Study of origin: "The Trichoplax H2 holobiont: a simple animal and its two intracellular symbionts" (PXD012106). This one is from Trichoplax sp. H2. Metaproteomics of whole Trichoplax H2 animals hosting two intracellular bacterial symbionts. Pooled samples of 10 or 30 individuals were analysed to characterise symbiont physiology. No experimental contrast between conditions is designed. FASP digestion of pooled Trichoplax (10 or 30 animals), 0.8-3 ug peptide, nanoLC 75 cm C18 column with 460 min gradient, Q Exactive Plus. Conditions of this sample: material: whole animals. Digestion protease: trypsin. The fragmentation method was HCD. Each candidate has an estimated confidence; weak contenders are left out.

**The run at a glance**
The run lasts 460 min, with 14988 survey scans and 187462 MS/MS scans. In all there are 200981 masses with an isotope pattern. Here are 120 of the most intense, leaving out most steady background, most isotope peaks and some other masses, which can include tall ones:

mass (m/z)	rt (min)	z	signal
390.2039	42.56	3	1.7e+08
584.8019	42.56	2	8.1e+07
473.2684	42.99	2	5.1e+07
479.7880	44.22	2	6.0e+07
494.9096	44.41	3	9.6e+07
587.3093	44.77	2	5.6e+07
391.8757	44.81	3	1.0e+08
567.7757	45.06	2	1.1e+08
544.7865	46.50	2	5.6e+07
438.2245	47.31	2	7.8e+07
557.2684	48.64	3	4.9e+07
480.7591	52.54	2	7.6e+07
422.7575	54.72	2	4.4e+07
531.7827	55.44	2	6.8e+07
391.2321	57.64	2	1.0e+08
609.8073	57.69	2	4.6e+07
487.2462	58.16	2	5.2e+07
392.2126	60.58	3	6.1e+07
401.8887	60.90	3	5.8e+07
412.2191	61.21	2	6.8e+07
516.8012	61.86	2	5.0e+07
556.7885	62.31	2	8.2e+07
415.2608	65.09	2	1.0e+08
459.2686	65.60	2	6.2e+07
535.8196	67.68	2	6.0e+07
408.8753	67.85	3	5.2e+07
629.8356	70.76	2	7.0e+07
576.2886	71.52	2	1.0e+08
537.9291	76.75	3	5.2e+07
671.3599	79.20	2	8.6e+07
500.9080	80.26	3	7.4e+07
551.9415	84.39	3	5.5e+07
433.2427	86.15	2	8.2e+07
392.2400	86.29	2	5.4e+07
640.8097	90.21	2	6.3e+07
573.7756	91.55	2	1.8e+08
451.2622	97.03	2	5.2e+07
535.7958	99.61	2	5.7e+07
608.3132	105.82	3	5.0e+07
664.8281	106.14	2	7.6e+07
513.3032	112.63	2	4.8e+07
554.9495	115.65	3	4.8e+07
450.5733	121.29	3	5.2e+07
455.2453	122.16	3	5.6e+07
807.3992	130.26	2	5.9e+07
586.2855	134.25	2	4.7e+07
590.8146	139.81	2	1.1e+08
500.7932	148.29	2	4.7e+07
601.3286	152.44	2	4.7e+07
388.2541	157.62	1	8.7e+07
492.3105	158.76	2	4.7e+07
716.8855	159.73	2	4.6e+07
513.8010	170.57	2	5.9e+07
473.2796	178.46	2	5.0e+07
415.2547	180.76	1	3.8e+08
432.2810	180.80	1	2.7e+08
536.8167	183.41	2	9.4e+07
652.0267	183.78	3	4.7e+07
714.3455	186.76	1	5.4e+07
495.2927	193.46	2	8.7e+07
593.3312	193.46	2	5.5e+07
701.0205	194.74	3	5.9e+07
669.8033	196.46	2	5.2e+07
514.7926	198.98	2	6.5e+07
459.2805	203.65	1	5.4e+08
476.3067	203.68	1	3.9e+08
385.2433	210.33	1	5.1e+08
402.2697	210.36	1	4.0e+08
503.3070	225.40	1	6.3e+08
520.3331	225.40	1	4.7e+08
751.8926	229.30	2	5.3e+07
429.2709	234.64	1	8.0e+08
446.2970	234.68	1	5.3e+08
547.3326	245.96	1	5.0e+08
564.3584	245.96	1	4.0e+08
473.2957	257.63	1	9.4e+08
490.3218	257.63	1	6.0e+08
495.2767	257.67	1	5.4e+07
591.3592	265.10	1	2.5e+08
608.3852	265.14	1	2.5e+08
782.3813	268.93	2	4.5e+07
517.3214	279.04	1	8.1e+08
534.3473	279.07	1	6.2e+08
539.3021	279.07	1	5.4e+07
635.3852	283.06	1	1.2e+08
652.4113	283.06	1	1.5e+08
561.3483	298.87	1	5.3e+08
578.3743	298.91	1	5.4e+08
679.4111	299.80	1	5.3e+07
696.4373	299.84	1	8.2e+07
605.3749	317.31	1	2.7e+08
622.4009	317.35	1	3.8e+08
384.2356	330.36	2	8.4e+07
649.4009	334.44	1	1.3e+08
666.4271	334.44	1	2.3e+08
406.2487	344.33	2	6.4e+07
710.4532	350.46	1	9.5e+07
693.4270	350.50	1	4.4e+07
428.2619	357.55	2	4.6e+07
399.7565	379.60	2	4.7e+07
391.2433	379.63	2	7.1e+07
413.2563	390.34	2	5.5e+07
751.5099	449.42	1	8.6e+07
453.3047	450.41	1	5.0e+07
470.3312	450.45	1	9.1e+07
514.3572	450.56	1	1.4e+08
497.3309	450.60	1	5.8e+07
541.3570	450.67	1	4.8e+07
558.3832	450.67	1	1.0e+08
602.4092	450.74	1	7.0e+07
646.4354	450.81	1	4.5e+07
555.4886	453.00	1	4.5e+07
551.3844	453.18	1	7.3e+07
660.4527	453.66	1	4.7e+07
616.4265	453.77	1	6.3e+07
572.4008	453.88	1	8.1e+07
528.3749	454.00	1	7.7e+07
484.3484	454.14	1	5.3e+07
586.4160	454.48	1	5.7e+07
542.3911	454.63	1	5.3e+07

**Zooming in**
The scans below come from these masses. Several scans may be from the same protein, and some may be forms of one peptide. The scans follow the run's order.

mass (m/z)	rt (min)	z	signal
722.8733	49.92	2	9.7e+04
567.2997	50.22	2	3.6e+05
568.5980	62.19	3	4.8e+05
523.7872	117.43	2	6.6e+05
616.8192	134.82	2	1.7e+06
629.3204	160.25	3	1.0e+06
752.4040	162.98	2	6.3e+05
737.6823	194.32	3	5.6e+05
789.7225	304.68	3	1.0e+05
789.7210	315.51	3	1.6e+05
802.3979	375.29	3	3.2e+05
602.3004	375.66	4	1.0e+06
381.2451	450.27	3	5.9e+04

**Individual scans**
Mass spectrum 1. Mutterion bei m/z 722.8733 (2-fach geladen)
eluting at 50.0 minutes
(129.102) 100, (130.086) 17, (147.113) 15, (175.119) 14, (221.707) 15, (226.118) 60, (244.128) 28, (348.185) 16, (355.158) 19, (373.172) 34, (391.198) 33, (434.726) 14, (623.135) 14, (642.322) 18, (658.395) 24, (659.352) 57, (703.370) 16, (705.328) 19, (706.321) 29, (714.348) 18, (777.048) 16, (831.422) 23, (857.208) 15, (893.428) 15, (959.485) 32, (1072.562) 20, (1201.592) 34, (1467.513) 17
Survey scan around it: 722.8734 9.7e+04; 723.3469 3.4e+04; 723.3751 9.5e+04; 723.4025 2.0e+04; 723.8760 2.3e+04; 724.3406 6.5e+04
Marked peaks: y1 +K = 147.113, y3 +SN = 348.185, y6 +LQN = 703.370, y7 +Q = 831.422, y8 +Q = 959.485, y9 +I = 1072.562, y10 +E = 1201.592, b2 +DK = 244.128, b3 +E = 373.172, y1-H2O = 129.102, y1-NH3 = 130.086, b2-H2O = 226.118, b3-H2O = 355.158, parent-NH3²⁺ = 714.348
What it could be: {"DKEIQQLQNSNK": "99%"}

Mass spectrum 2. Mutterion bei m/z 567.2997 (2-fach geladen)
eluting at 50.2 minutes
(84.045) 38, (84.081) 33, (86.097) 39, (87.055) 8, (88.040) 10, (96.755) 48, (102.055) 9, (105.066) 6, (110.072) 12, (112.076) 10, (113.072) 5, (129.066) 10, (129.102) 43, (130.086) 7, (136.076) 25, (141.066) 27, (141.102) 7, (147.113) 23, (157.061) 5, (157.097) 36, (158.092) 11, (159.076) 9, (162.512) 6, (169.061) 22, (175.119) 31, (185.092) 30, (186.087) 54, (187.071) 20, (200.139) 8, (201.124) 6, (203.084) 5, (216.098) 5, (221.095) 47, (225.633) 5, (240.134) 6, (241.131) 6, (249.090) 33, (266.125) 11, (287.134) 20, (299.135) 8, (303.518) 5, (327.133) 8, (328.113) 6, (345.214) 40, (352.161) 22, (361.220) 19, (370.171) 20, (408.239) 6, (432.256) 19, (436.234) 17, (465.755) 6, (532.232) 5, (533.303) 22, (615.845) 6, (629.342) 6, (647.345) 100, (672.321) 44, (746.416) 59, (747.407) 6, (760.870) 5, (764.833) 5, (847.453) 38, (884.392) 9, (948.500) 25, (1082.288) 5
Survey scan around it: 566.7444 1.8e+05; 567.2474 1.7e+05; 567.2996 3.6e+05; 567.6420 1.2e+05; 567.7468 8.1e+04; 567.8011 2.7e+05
Marked peaks: y1 +R = 175.119, y3 +SV = 361.220, y4 +A = 432.256, y5 +T = 533.303, y6 +N = 647.345, y7 +V = 746.416, y8 +T = 847.453, y9 +T = 948.500, b2 +AN = 186.087, b3 +T = 287.134, y6-H2O = 629.342, y9-H2O²⁺ = 465.755, b2-NH3 = 169.061, b4-H2O = 370.171, a2 = 158.092, imm N = 87.055
What it could be: {"ANTTVNTASVR": "99%"}

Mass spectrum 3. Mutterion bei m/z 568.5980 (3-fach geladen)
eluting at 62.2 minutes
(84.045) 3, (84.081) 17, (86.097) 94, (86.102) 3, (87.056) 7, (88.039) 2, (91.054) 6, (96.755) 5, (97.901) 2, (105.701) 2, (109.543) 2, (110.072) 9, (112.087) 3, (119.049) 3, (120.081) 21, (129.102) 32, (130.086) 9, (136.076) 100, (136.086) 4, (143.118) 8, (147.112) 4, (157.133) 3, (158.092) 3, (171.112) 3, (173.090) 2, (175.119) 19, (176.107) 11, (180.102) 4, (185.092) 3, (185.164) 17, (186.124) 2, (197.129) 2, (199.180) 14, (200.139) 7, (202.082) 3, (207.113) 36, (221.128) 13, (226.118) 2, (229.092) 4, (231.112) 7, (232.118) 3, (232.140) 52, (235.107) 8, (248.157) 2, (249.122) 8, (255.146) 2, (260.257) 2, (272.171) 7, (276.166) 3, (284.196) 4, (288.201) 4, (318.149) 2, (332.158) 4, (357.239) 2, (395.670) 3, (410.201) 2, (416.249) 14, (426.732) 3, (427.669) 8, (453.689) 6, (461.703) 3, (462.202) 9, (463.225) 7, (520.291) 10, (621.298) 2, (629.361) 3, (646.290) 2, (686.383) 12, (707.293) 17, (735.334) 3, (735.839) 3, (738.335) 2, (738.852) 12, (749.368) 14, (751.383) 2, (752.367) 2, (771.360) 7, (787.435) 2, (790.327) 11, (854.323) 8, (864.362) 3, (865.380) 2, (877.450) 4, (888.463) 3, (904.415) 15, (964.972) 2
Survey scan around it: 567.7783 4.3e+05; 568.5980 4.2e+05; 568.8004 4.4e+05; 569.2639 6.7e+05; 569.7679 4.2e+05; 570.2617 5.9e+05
Marked peaks: y1 +R = 175.119, y2 +I = 288.201, y4 +TM = 520.291, y6 +ND = 749.368, y7 +K = 877.450, y10²⁺ +SNY = 621.298, y12²⁺ +NN = 735.334, b2 +YA = 235.107, y1-NH3 = 158.092, a2 = 207.113, imm K-NH3 = 84.081, imm L/I = 86.097, imm N = 87.056, imm D = 88.039, imm R-NH3 = 112.087, imm Y = 136.076, y12²⁺ iso1 = 735.839
What it could be: {"YANNSNYKNDTMIR": "99%"}

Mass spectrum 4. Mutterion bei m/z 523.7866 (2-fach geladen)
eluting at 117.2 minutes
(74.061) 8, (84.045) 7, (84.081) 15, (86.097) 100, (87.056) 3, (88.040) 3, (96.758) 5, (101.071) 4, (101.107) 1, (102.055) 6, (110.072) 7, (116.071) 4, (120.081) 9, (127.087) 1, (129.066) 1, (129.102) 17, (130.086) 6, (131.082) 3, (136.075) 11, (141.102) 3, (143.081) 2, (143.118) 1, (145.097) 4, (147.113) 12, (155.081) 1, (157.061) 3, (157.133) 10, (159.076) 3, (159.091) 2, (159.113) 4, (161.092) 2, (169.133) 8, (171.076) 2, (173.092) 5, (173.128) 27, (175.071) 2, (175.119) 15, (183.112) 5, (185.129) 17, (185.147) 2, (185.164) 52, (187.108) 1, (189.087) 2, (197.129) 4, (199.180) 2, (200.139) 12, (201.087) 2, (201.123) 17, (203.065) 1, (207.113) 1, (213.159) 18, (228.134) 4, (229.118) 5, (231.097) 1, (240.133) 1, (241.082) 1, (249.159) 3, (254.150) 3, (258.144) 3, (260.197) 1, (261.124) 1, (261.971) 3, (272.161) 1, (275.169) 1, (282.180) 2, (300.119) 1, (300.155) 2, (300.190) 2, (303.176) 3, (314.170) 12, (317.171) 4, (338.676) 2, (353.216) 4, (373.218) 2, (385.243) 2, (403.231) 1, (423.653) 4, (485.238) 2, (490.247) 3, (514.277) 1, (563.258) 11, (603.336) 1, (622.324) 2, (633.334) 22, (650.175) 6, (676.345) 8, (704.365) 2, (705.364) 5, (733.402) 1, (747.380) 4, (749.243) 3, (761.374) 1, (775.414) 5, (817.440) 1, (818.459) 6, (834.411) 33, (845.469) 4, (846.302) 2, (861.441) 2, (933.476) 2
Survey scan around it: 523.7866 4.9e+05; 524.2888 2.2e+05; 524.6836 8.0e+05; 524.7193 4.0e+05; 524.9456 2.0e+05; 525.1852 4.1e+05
Marked peaks: y1 +R = 175.119, y3 +VE = 403.231, y4 +C[Carbamidomethyl] = 563.258, y5 +I = 676.345, y5²⁺ = 338.676, y6 +A = 747.380, y7 +S = 834.411, y8 +V = 933.476, b2 +LV = 213.159, b3 +S = 300.190, b3-H2O = 282.180, b4-H2O = 353.216, a2 = 185.164, internal-VSA-H2O = 240.133, internal-SAI-H2O = 254.150, internal-VSA = 258.144, internal-SAI = 272.161, imm E-H2O = 84.045, imm L/I = 86.097, imm E = 102.055
What it could be: {"LVSAIC[Carbamidomethyl]VER": "99%"}

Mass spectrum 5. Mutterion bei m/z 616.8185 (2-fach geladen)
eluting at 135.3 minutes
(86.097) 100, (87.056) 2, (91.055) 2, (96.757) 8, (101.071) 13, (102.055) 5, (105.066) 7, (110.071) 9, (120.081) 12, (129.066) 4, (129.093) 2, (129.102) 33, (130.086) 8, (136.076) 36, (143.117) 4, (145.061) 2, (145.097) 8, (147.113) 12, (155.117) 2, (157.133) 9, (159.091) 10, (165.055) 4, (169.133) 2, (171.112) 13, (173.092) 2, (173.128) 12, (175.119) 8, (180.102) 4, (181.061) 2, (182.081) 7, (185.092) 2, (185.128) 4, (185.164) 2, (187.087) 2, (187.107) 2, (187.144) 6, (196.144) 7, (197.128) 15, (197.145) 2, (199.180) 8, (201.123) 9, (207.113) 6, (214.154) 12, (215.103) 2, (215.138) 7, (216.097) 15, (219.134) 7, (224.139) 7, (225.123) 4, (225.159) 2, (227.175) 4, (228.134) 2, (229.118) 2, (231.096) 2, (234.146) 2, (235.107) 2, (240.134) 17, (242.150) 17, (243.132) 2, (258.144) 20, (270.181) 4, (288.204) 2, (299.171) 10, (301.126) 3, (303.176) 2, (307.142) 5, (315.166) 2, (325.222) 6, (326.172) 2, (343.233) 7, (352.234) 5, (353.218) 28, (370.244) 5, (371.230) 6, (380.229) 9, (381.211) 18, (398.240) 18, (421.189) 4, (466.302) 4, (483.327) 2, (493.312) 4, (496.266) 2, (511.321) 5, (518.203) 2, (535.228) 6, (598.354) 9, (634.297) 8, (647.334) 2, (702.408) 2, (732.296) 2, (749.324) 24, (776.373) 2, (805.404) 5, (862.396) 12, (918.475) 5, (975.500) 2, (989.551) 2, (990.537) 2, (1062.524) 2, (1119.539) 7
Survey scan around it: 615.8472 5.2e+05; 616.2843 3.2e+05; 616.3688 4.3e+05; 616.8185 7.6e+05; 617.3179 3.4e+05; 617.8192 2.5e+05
Marked peaks: y1 +K = 147.113, y2 +C[Carbamidomethyl] = 307.142, y3 +N = 421.189, y4 +N = 535.228, y5 +V = 634.297, y6 +D = 749.324, y8 +LI = 975.500, y9 +S = 1062.524, y10 +G = 1119.539, b2 +IG = 171.112, b3 +S = 258.144, b4 +L = 371.230, y1-H2O = 129.102, y1-NH3 = 130.086, y4-NH3 = 518.203, y6-NH3 = 732.296, b3-H2O = 240.134, b4-H2O = 353.218, b5-H2O = 466.302, a2 = 143.117, a4 = 343.233, imm L/I = 86.097, imm N = 87.056
What it could be: {"IGSLIDVNNC[Carbamidomethyl]K": "99%"}

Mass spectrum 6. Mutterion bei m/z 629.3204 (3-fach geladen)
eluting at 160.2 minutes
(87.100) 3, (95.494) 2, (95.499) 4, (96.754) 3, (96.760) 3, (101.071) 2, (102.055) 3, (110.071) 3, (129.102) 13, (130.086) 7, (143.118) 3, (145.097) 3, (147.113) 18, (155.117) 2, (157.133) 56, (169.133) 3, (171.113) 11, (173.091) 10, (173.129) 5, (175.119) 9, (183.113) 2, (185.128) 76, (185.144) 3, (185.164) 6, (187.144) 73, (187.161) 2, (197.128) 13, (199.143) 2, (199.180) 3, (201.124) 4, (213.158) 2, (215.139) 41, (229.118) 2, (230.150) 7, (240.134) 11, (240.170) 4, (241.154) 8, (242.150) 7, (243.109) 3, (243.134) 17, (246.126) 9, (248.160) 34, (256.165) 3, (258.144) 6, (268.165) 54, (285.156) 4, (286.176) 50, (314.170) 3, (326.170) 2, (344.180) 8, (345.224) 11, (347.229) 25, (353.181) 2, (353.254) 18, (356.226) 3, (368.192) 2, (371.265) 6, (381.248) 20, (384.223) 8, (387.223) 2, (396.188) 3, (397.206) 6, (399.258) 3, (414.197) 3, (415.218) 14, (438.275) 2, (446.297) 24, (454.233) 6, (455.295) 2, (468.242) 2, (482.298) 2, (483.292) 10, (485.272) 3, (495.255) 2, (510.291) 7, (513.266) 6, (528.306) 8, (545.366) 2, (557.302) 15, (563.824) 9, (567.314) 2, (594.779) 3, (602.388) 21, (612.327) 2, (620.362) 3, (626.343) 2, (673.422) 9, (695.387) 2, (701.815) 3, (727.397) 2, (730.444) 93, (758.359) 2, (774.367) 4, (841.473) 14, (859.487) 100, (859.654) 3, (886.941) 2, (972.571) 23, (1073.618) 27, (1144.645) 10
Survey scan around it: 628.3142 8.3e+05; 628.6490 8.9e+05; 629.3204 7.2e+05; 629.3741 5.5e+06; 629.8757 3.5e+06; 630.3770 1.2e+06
Marked peaks: y1 +R = 175.119, y3 +GL = 345.224, y5 +PD = 557.302, y10²⁺ = 594.779, y12²⁺ +DV = 701.815, y13²⁺ +I = 758.359, y16²⁺ +GSL = 886.941, b2 +IG = 171.113, b3 +S = 258.144, b3-H2O = 240.134, a2 = 143.118, a3 = 230.150
What it could be: {"IGSLIDVNNC[Carbamidomethyl]KDPDGLR": "80%", "another sequence or form": "20%"}
Probably co-isolated: IATLEGAGVVVTK (2+), giving y1 = 147.113, b2 = 185.128, y2 = 248.160, b3 = 286.176, y3 = 347.229, b4 = 399.258, y4 = 446.297, y5 = 545.366, y6 = 602.388, y7 = 673.422, y8 = 730.444, y9 = 859.487, y10 = 972.571, y11 = 1073.618

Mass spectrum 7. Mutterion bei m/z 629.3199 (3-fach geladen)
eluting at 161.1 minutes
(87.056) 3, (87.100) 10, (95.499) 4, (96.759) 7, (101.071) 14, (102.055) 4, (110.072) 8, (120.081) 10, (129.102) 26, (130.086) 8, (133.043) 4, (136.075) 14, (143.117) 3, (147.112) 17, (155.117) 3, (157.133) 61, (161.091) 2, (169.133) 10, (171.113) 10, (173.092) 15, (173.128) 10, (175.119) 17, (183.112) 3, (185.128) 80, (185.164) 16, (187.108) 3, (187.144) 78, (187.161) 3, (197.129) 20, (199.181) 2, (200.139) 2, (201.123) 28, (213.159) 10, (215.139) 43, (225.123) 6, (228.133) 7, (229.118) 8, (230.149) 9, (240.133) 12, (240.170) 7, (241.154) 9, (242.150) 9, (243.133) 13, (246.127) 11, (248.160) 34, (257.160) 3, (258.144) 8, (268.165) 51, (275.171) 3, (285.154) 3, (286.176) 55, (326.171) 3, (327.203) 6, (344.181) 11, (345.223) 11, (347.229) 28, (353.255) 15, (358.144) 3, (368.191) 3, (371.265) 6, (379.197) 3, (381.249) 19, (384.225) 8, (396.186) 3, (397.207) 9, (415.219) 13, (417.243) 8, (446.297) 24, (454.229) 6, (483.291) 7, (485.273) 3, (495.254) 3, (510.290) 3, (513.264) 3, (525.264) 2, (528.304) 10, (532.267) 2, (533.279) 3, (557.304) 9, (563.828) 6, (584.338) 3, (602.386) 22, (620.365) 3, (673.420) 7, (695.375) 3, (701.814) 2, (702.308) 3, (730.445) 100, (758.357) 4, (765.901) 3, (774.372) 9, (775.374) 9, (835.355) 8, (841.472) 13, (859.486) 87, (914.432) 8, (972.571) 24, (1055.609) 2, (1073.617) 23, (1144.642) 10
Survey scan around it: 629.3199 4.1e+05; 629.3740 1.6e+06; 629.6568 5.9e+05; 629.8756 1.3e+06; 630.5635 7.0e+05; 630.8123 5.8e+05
Marked peaks: y1 +R = 175.119, y3 +GL = 345.223, y5 +PD = 557.304, y12²⁺ = 701.814, y13²⁺ +I = 758.357, b2 +IG = 171.113, b3 +S = 258.144, b3-H2O = 240.133, a2 = 143.117, a3 = 230.149, imm N = 87.056, imm C(cam) = 133.043
What it could be: {"IGSLIDVNNC[Carbamidomethyl]KDPDGLR": "50%", "another sequence or form": "50%"}
Probably co-isolated: IATLEGAGVVVTK (2+), giving y1 = 147.112, b2 = 185.128, y2 = 248.160, b3 = 286.176, y3 = 347.229, y4 = 446.297, b5 = 528.304, y6 = 602.386, y7 = 673.420, y8 = 730.445, y9 = 859.486, y10 = 972.571, y11 = 1073.617

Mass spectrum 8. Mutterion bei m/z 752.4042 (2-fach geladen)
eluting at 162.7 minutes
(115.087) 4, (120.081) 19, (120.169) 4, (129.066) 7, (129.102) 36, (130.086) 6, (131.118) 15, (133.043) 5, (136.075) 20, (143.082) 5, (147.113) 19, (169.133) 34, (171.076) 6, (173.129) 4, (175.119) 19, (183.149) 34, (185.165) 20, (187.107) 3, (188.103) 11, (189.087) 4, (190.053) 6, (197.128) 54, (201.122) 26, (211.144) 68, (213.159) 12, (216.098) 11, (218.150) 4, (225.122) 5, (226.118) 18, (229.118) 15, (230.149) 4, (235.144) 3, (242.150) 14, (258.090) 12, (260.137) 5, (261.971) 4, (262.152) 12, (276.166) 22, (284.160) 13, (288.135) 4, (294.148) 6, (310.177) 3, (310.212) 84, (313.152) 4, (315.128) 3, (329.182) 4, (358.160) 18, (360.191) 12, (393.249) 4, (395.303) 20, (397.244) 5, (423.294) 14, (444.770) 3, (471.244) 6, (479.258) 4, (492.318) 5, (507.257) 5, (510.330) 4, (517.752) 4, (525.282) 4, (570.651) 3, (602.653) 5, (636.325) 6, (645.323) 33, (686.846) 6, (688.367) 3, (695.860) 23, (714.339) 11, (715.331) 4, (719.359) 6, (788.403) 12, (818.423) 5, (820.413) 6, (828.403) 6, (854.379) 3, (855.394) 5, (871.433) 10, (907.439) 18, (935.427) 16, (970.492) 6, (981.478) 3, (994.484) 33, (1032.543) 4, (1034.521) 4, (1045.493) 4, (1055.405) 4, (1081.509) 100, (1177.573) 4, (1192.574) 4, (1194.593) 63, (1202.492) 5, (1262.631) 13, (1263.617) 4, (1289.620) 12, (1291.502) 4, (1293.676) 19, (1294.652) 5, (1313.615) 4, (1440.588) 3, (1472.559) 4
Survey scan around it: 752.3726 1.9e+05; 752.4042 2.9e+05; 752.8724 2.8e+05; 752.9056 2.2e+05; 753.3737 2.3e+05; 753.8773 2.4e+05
Marked peaks: y1 +R = 175.119, y2 +T = 276.166, y7 = 820.413, y8 +S = 907.439, y9 +S = 994.484, y10 +S = 1081.509, y11 +I = 1194.593, y13²⁺ +PV = 695.860, b2 +LP = 211.144, b3 +V = 310.212, b4 +I = 423.294, b5 +S = 510.330, y11-NH3 = 1177.573, b5-H2O = 492.318, a2 = 183.149, a4 = 395.303, internal-PV-CO = 169.133, internal-ST-H2O = 171.076, internal-IS-CO = 173.129, internal-VI-CO = 185.165, internal-TN-CO = 188.103, internal-ST = 189.087, internal-PV = 197.128, internal-IS = 201.122, internal-VI = 213.159, internal-TN = 216.098, internal-PVIS = 397.244
What it could be: {"LPVISSSTNSLETR": "99%"}

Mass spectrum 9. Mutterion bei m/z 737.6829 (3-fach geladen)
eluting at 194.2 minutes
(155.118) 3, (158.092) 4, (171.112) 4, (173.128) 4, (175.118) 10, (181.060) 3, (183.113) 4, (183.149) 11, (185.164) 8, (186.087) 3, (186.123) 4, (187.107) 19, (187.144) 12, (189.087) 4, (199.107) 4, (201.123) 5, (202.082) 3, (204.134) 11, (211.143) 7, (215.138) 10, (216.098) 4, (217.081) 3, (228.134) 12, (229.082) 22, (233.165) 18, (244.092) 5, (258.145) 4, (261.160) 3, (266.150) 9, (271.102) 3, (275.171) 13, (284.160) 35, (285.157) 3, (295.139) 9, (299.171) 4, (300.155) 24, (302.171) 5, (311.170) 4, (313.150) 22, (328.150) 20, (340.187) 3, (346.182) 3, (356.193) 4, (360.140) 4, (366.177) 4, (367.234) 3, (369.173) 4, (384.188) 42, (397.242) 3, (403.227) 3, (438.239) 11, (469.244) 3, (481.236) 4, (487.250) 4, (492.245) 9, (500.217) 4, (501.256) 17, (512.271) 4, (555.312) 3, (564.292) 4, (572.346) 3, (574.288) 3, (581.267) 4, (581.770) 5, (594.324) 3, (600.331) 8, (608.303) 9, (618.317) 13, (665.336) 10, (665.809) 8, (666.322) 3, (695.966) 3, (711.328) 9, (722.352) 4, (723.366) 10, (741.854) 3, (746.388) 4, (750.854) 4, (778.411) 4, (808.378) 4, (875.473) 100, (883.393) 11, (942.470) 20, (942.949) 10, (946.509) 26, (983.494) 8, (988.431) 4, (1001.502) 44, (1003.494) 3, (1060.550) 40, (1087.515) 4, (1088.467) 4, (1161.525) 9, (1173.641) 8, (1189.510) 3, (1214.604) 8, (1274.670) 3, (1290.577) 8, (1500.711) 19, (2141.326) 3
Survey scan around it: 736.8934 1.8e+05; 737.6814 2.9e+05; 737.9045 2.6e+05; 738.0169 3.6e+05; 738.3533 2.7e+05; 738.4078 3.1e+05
Marked peaks: y2 +GK = 204.134, y3 +A = 275.171, y4 +Q = 403.227, y5²⁺ +Q = 266.150, y6 +S = 618.317, y7 +Q = 746.388, y10 +PGT = 1001.502, y10²⁺ = 501.256, y11 +C[Carbamidomethyl] = 1161.525, y11²⁺ = 581.267, y12 +E = 1290.577, y14 +PI = 1500.711, y14²⁺ = 750.854, b2 +[Acetyl]-AD = 229.082, b3 +V = 328.150, b7 = 711.328, b8 +P = 808.378, y2-H2O = 186.123, y2-NH3 = 187.107, y3-NH3 = 258.145, y10-H2O = 983.494, y10-H2O²⁺ = 492.245, y14-H2O²⁺ = 741.854, a3 = 300.155, internal-PTN-H2O = 295.139, internal-PTN = 313.150, internal-PIE = 340.187, internal-PTNA = 384.188, internal-PTNAP = 481.236, internal-PIEC[Carbamidomethyl] = 500.217, internal-PTNAPI = 594.324, y11²⁺ iso1 = 581.770
What it could be: {"[Acetyl]-ADVPTNAPIEC[Carbamidomethyl]PGTQSQQAGK": "99%"}

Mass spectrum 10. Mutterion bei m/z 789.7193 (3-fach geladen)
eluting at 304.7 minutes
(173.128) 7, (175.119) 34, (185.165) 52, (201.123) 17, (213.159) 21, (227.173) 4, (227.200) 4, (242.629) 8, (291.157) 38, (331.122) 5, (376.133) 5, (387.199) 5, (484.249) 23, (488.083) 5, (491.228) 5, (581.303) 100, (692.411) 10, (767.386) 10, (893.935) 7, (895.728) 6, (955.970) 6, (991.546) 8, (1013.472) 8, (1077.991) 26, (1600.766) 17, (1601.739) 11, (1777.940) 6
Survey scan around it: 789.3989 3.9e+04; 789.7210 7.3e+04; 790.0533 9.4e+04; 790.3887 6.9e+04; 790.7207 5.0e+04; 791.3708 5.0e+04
Marked peaks: y1 +R = 175.119, y3 +PD = 387.199, y4 +P = 484.249, y4²⁺ = 242.629, y5 +P = 581.303, y5²⁺ = 291.157, y6 +W = 767.386, y16²⁺ = 955.970, y17²⁺ +D = 1013.472, y18²⁺ +E = 1077.991, b2 +IV = 213.159, b14 = 1600.766, b15²⁺ +W = 893.935, a2 = 185.165, internal-SL-CO = 173.128, internal-SL = 201.123
What it could be: {"IVEDSEVLREDDSLWPPPDR": "90%"}

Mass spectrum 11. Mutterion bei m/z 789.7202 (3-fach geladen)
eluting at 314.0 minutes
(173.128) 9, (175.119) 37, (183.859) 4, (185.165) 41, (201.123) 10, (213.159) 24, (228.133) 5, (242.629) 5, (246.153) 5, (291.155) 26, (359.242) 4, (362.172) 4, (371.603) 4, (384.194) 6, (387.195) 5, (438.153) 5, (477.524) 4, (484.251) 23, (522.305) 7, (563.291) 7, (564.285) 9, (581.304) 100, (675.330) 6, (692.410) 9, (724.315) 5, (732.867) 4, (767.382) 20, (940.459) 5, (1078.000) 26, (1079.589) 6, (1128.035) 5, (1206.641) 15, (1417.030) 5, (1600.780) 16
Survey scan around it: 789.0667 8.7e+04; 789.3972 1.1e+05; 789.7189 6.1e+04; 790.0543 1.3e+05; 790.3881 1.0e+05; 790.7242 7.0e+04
Same precursor as scan 10, but 9 min later. Recurring here: that scan's y1, y3, y4, y4²⁺, y5, y5²⁺, y6 and y18²⁺.
Marked peaks: y1 +R = 175.119, y3 +PD = 387.195, y4 +P = 484.251, y4²⁺ = 242.629, y5 +P = 581.304, y5²⁺ = 291.155, y6 +W = 767.382, y6²⁺ = 384.194, y18²⁺ = 1078.000, b2 +IV = 213.159, b14 = 1600.780, y5-H2O = 563.291, a2 = 185.165, internal-SL-CO = 173.128, internal-SL = 201.123
What it could be: {"IVEDSEVLREDDSLWPPPDR": "90%"}

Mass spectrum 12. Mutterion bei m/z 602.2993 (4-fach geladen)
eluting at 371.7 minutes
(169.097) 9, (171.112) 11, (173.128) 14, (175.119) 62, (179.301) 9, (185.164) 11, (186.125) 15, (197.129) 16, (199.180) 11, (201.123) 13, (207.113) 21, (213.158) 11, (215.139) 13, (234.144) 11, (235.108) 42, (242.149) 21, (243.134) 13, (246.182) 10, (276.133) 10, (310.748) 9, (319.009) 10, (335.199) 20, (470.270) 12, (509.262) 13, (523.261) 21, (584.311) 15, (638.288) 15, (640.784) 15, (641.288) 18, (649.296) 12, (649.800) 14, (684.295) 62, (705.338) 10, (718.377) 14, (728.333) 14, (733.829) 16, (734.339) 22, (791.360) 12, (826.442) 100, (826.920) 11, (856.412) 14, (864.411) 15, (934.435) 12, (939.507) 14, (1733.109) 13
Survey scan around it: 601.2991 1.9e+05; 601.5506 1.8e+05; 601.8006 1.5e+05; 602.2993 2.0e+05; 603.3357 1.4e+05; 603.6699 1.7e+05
Marked peaks: y2 +SK = 234.144, y3 +T = 335.199, y7 = 856.412, y11²⁺ = 640.784, y12²⁺ +S = 684.295, y13²⁺ +V = 733.829, b2 +IG = 171.112, b5 +RQE = 584.311, b7 +LE = 826.442, b8²⁺ +I = 470.270, y11²⁺ iso1 = 641.288
What it could be: {"IGRQELEIVSGDDHIC[Carbamidomethyl]FTTSK isolated at M+1": "90%"}

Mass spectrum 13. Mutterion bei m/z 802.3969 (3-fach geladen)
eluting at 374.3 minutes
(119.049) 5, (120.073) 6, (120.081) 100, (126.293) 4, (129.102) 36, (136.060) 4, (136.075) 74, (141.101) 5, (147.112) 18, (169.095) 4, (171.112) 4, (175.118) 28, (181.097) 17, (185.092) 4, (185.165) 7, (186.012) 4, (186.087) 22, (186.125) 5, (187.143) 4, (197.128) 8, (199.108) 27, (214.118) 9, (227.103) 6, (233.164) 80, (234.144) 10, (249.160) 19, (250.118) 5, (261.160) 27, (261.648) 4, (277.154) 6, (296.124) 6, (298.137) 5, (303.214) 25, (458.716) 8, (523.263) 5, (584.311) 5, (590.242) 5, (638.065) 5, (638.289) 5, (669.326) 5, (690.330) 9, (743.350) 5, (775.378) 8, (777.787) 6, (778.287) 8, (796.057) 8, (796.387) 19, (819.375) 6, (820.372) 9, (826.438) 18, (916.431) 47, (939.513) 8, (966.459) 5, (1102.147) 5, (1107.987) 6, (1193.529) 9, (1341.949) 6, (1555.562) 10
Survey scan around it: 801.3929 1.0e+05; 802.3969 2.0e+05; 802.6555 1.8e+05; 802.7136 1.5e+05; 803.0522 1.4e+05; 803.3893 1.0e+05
Marked peaks: y1 +K = 147.112, y2 +S = 234.144, b2 +IG = 171.112, b5 +RQE = 584.311, b7 +LE = 826.438, b8 +I = 939.513, b14²⁺ = 775.378, y1-H2O = 129.102, parent-H2O³⁺ = 796.387, imm F = 120.081
What it could be: {"IGRQELEIVSGDDHIC[Carbamidomethyl]FTTSK": "90%"}

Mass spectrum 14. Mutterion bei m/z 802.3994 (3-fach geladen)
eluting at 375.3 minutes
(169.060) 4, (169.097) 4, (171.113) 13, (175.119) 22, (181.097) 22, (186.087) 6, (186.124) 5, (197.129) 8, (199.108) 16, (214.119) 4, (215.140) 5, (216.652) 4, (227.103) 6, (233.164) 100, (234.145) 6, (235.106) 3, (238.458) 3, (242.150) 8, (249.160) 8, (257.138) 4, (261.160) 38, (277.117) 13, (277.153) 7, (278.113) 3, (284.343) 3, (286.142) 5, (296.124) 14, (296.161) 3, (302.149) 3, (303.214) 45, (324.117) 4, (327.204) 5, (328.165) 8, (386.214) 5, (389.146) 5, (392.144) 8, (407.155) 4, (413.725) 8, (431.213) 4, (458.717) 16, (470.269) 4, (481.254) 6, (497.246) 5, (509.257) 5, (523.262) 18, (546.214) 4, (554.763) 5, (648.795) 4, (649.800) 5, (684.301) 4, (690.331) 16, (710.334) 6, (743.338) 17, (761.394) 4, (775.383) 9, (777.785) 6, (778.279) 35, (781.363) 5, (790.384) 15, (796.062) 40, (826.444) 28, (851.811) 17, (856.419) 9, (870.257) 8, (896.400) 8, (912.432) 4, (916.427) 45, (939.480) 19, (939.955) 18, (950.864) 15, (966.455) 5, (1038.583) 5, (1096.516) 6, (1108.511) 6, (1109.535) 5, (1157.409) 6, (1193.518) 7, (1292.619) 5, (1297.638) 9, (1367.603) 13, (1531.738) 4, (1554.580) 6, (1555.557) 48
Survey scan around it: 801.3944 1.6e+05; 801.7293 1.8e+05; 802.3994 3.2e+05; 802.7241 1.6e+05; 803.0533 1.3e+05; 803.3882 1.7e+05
The same precursor as scan 13. Recurring here: scan 13's b2, b7, b14²⁺ and y2.
Marked peaks: y2 +SK = 234.145, y6 = 743.338, y7 +I = 856.419, y8²⁺ +H = 497.246, y9 +D = 1108.511, y9²⁺ = 554.763, y12 +SGD = 1367.603, y12²⁺ = 684.301, y14²⁺ +IV = 790.384, b2 +IG = 171.113, b7 = 826.444, b7²⁺ = 413.725, b8²⁺ +I = 470.269, b9 +V = 1038.583, b14²⁺ = 775.383, y14-H2O²⁺ = 781.363, y19-NH3²⁺ = 1109.535, b14-H2O = 1531.738
What it could be: {"IGRQELEIVSGDDHIC[Carbamidomethyl]FTTSK": "90%"}

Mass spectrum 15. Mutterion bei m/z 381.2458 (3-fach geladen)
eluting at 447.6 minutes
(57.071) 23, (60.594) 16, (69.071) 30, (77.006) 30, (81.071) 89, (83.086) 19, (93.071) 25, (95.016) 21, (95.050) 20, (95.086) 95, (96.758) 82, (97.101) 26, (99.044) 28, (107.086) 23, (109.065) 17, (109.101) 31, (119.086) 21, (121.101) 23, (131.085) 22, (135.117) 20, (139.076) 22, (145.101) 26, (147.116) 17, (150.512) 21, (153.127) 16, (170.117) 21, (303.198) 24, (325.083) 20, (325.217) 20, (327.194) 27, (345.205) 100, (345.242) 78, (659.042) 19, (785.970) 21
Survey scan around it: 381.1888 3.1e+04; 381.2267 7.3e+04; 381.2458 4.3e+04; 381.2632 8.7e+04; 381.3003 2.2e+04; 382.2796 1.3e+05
Marked peaks: none made
What it could be: unidentified

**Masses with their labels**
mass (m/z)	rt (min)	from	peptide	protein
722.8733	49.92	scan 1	DKEIQQLQNSNK	SAM domain-containing protein (B3S6A0)
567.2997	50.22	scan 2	ANTTVNTASVR	SAM domain-containing protein (B3S6A0)
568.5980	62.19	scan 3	YANNSNYKNDTMIR	Uncharacterized protein (B3SCW4)
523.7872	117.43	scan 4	LVSAIC[Carbamidomethyl]VER	Large ribosomal subunit protein mL46 (B3RV16)
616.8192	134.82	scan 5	IGSLIDVNNC[Carbamidomethyl]K	Uncharacterized protein (B3SCW4)
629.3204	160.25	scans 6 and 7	IGSLIDVNNC[Carbamidomethyl]KDPDGLR (uncertain)	Uncharacterized protein (B3SCW4), if the peptide is right
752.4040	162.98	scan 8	LPVISSSTNSLETR	Large ribosomal subunit protein mL46 (B3RV16)
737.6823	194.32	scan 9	[Acetyl]-ADVPTNAPIEC[Carbamidomethyl]PGTQSQQAGK	Cytosolic Fe-S cluster assembly factor NUBP1 homolog (B3RMK9)
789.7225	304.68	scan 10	IVEDSEVLREDDSLWPPPDR	Uncharacterized protein (B3SCW4)
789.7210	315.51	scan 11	IVEDSEVLREDDSLWPPPDR	Uncharacterized protein (B3SCW4)
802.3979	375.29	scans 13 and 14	IGRQELEIVSGDDHIC[Carbamidomethyl]FTTSK	Uncharacterized protein (B3SCW4)
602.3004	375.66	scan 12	IGRQELEIVSGDDHIC[Carbamidomethyl]FTTSK isolated at M+1	Uncharacterized protein (B3SCW4)
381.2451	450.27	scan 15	unassigned	-

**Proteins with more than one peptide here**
- Scans 1 and 2: 2 peptides of SAM domain-containing protein (TRIADDRAFT_59731, B3S6A0, Trichoplax adhaerens). These scans cover residues 406-416 and 1788-1799 of its 1899 residues.
- Scans 3, 5, 10, 11, 12, 13 and 14: 4 peptides of Uncharacterized protein (TRIADDRAFT_33631, B3SCW4, Trichoplax adhaerens). These scans cover residues 33-46 and 62-113 of its 145 residues. Scans 6 and 7 may belong here too.
- Scans 4 and 8: 2 peptides of Large ribosomal subunit protein mL46 (TRIADDRAFT_55493, B3RV16, Trichoplax adhaerens). These scans cover residues 58-80 of its 304 residues.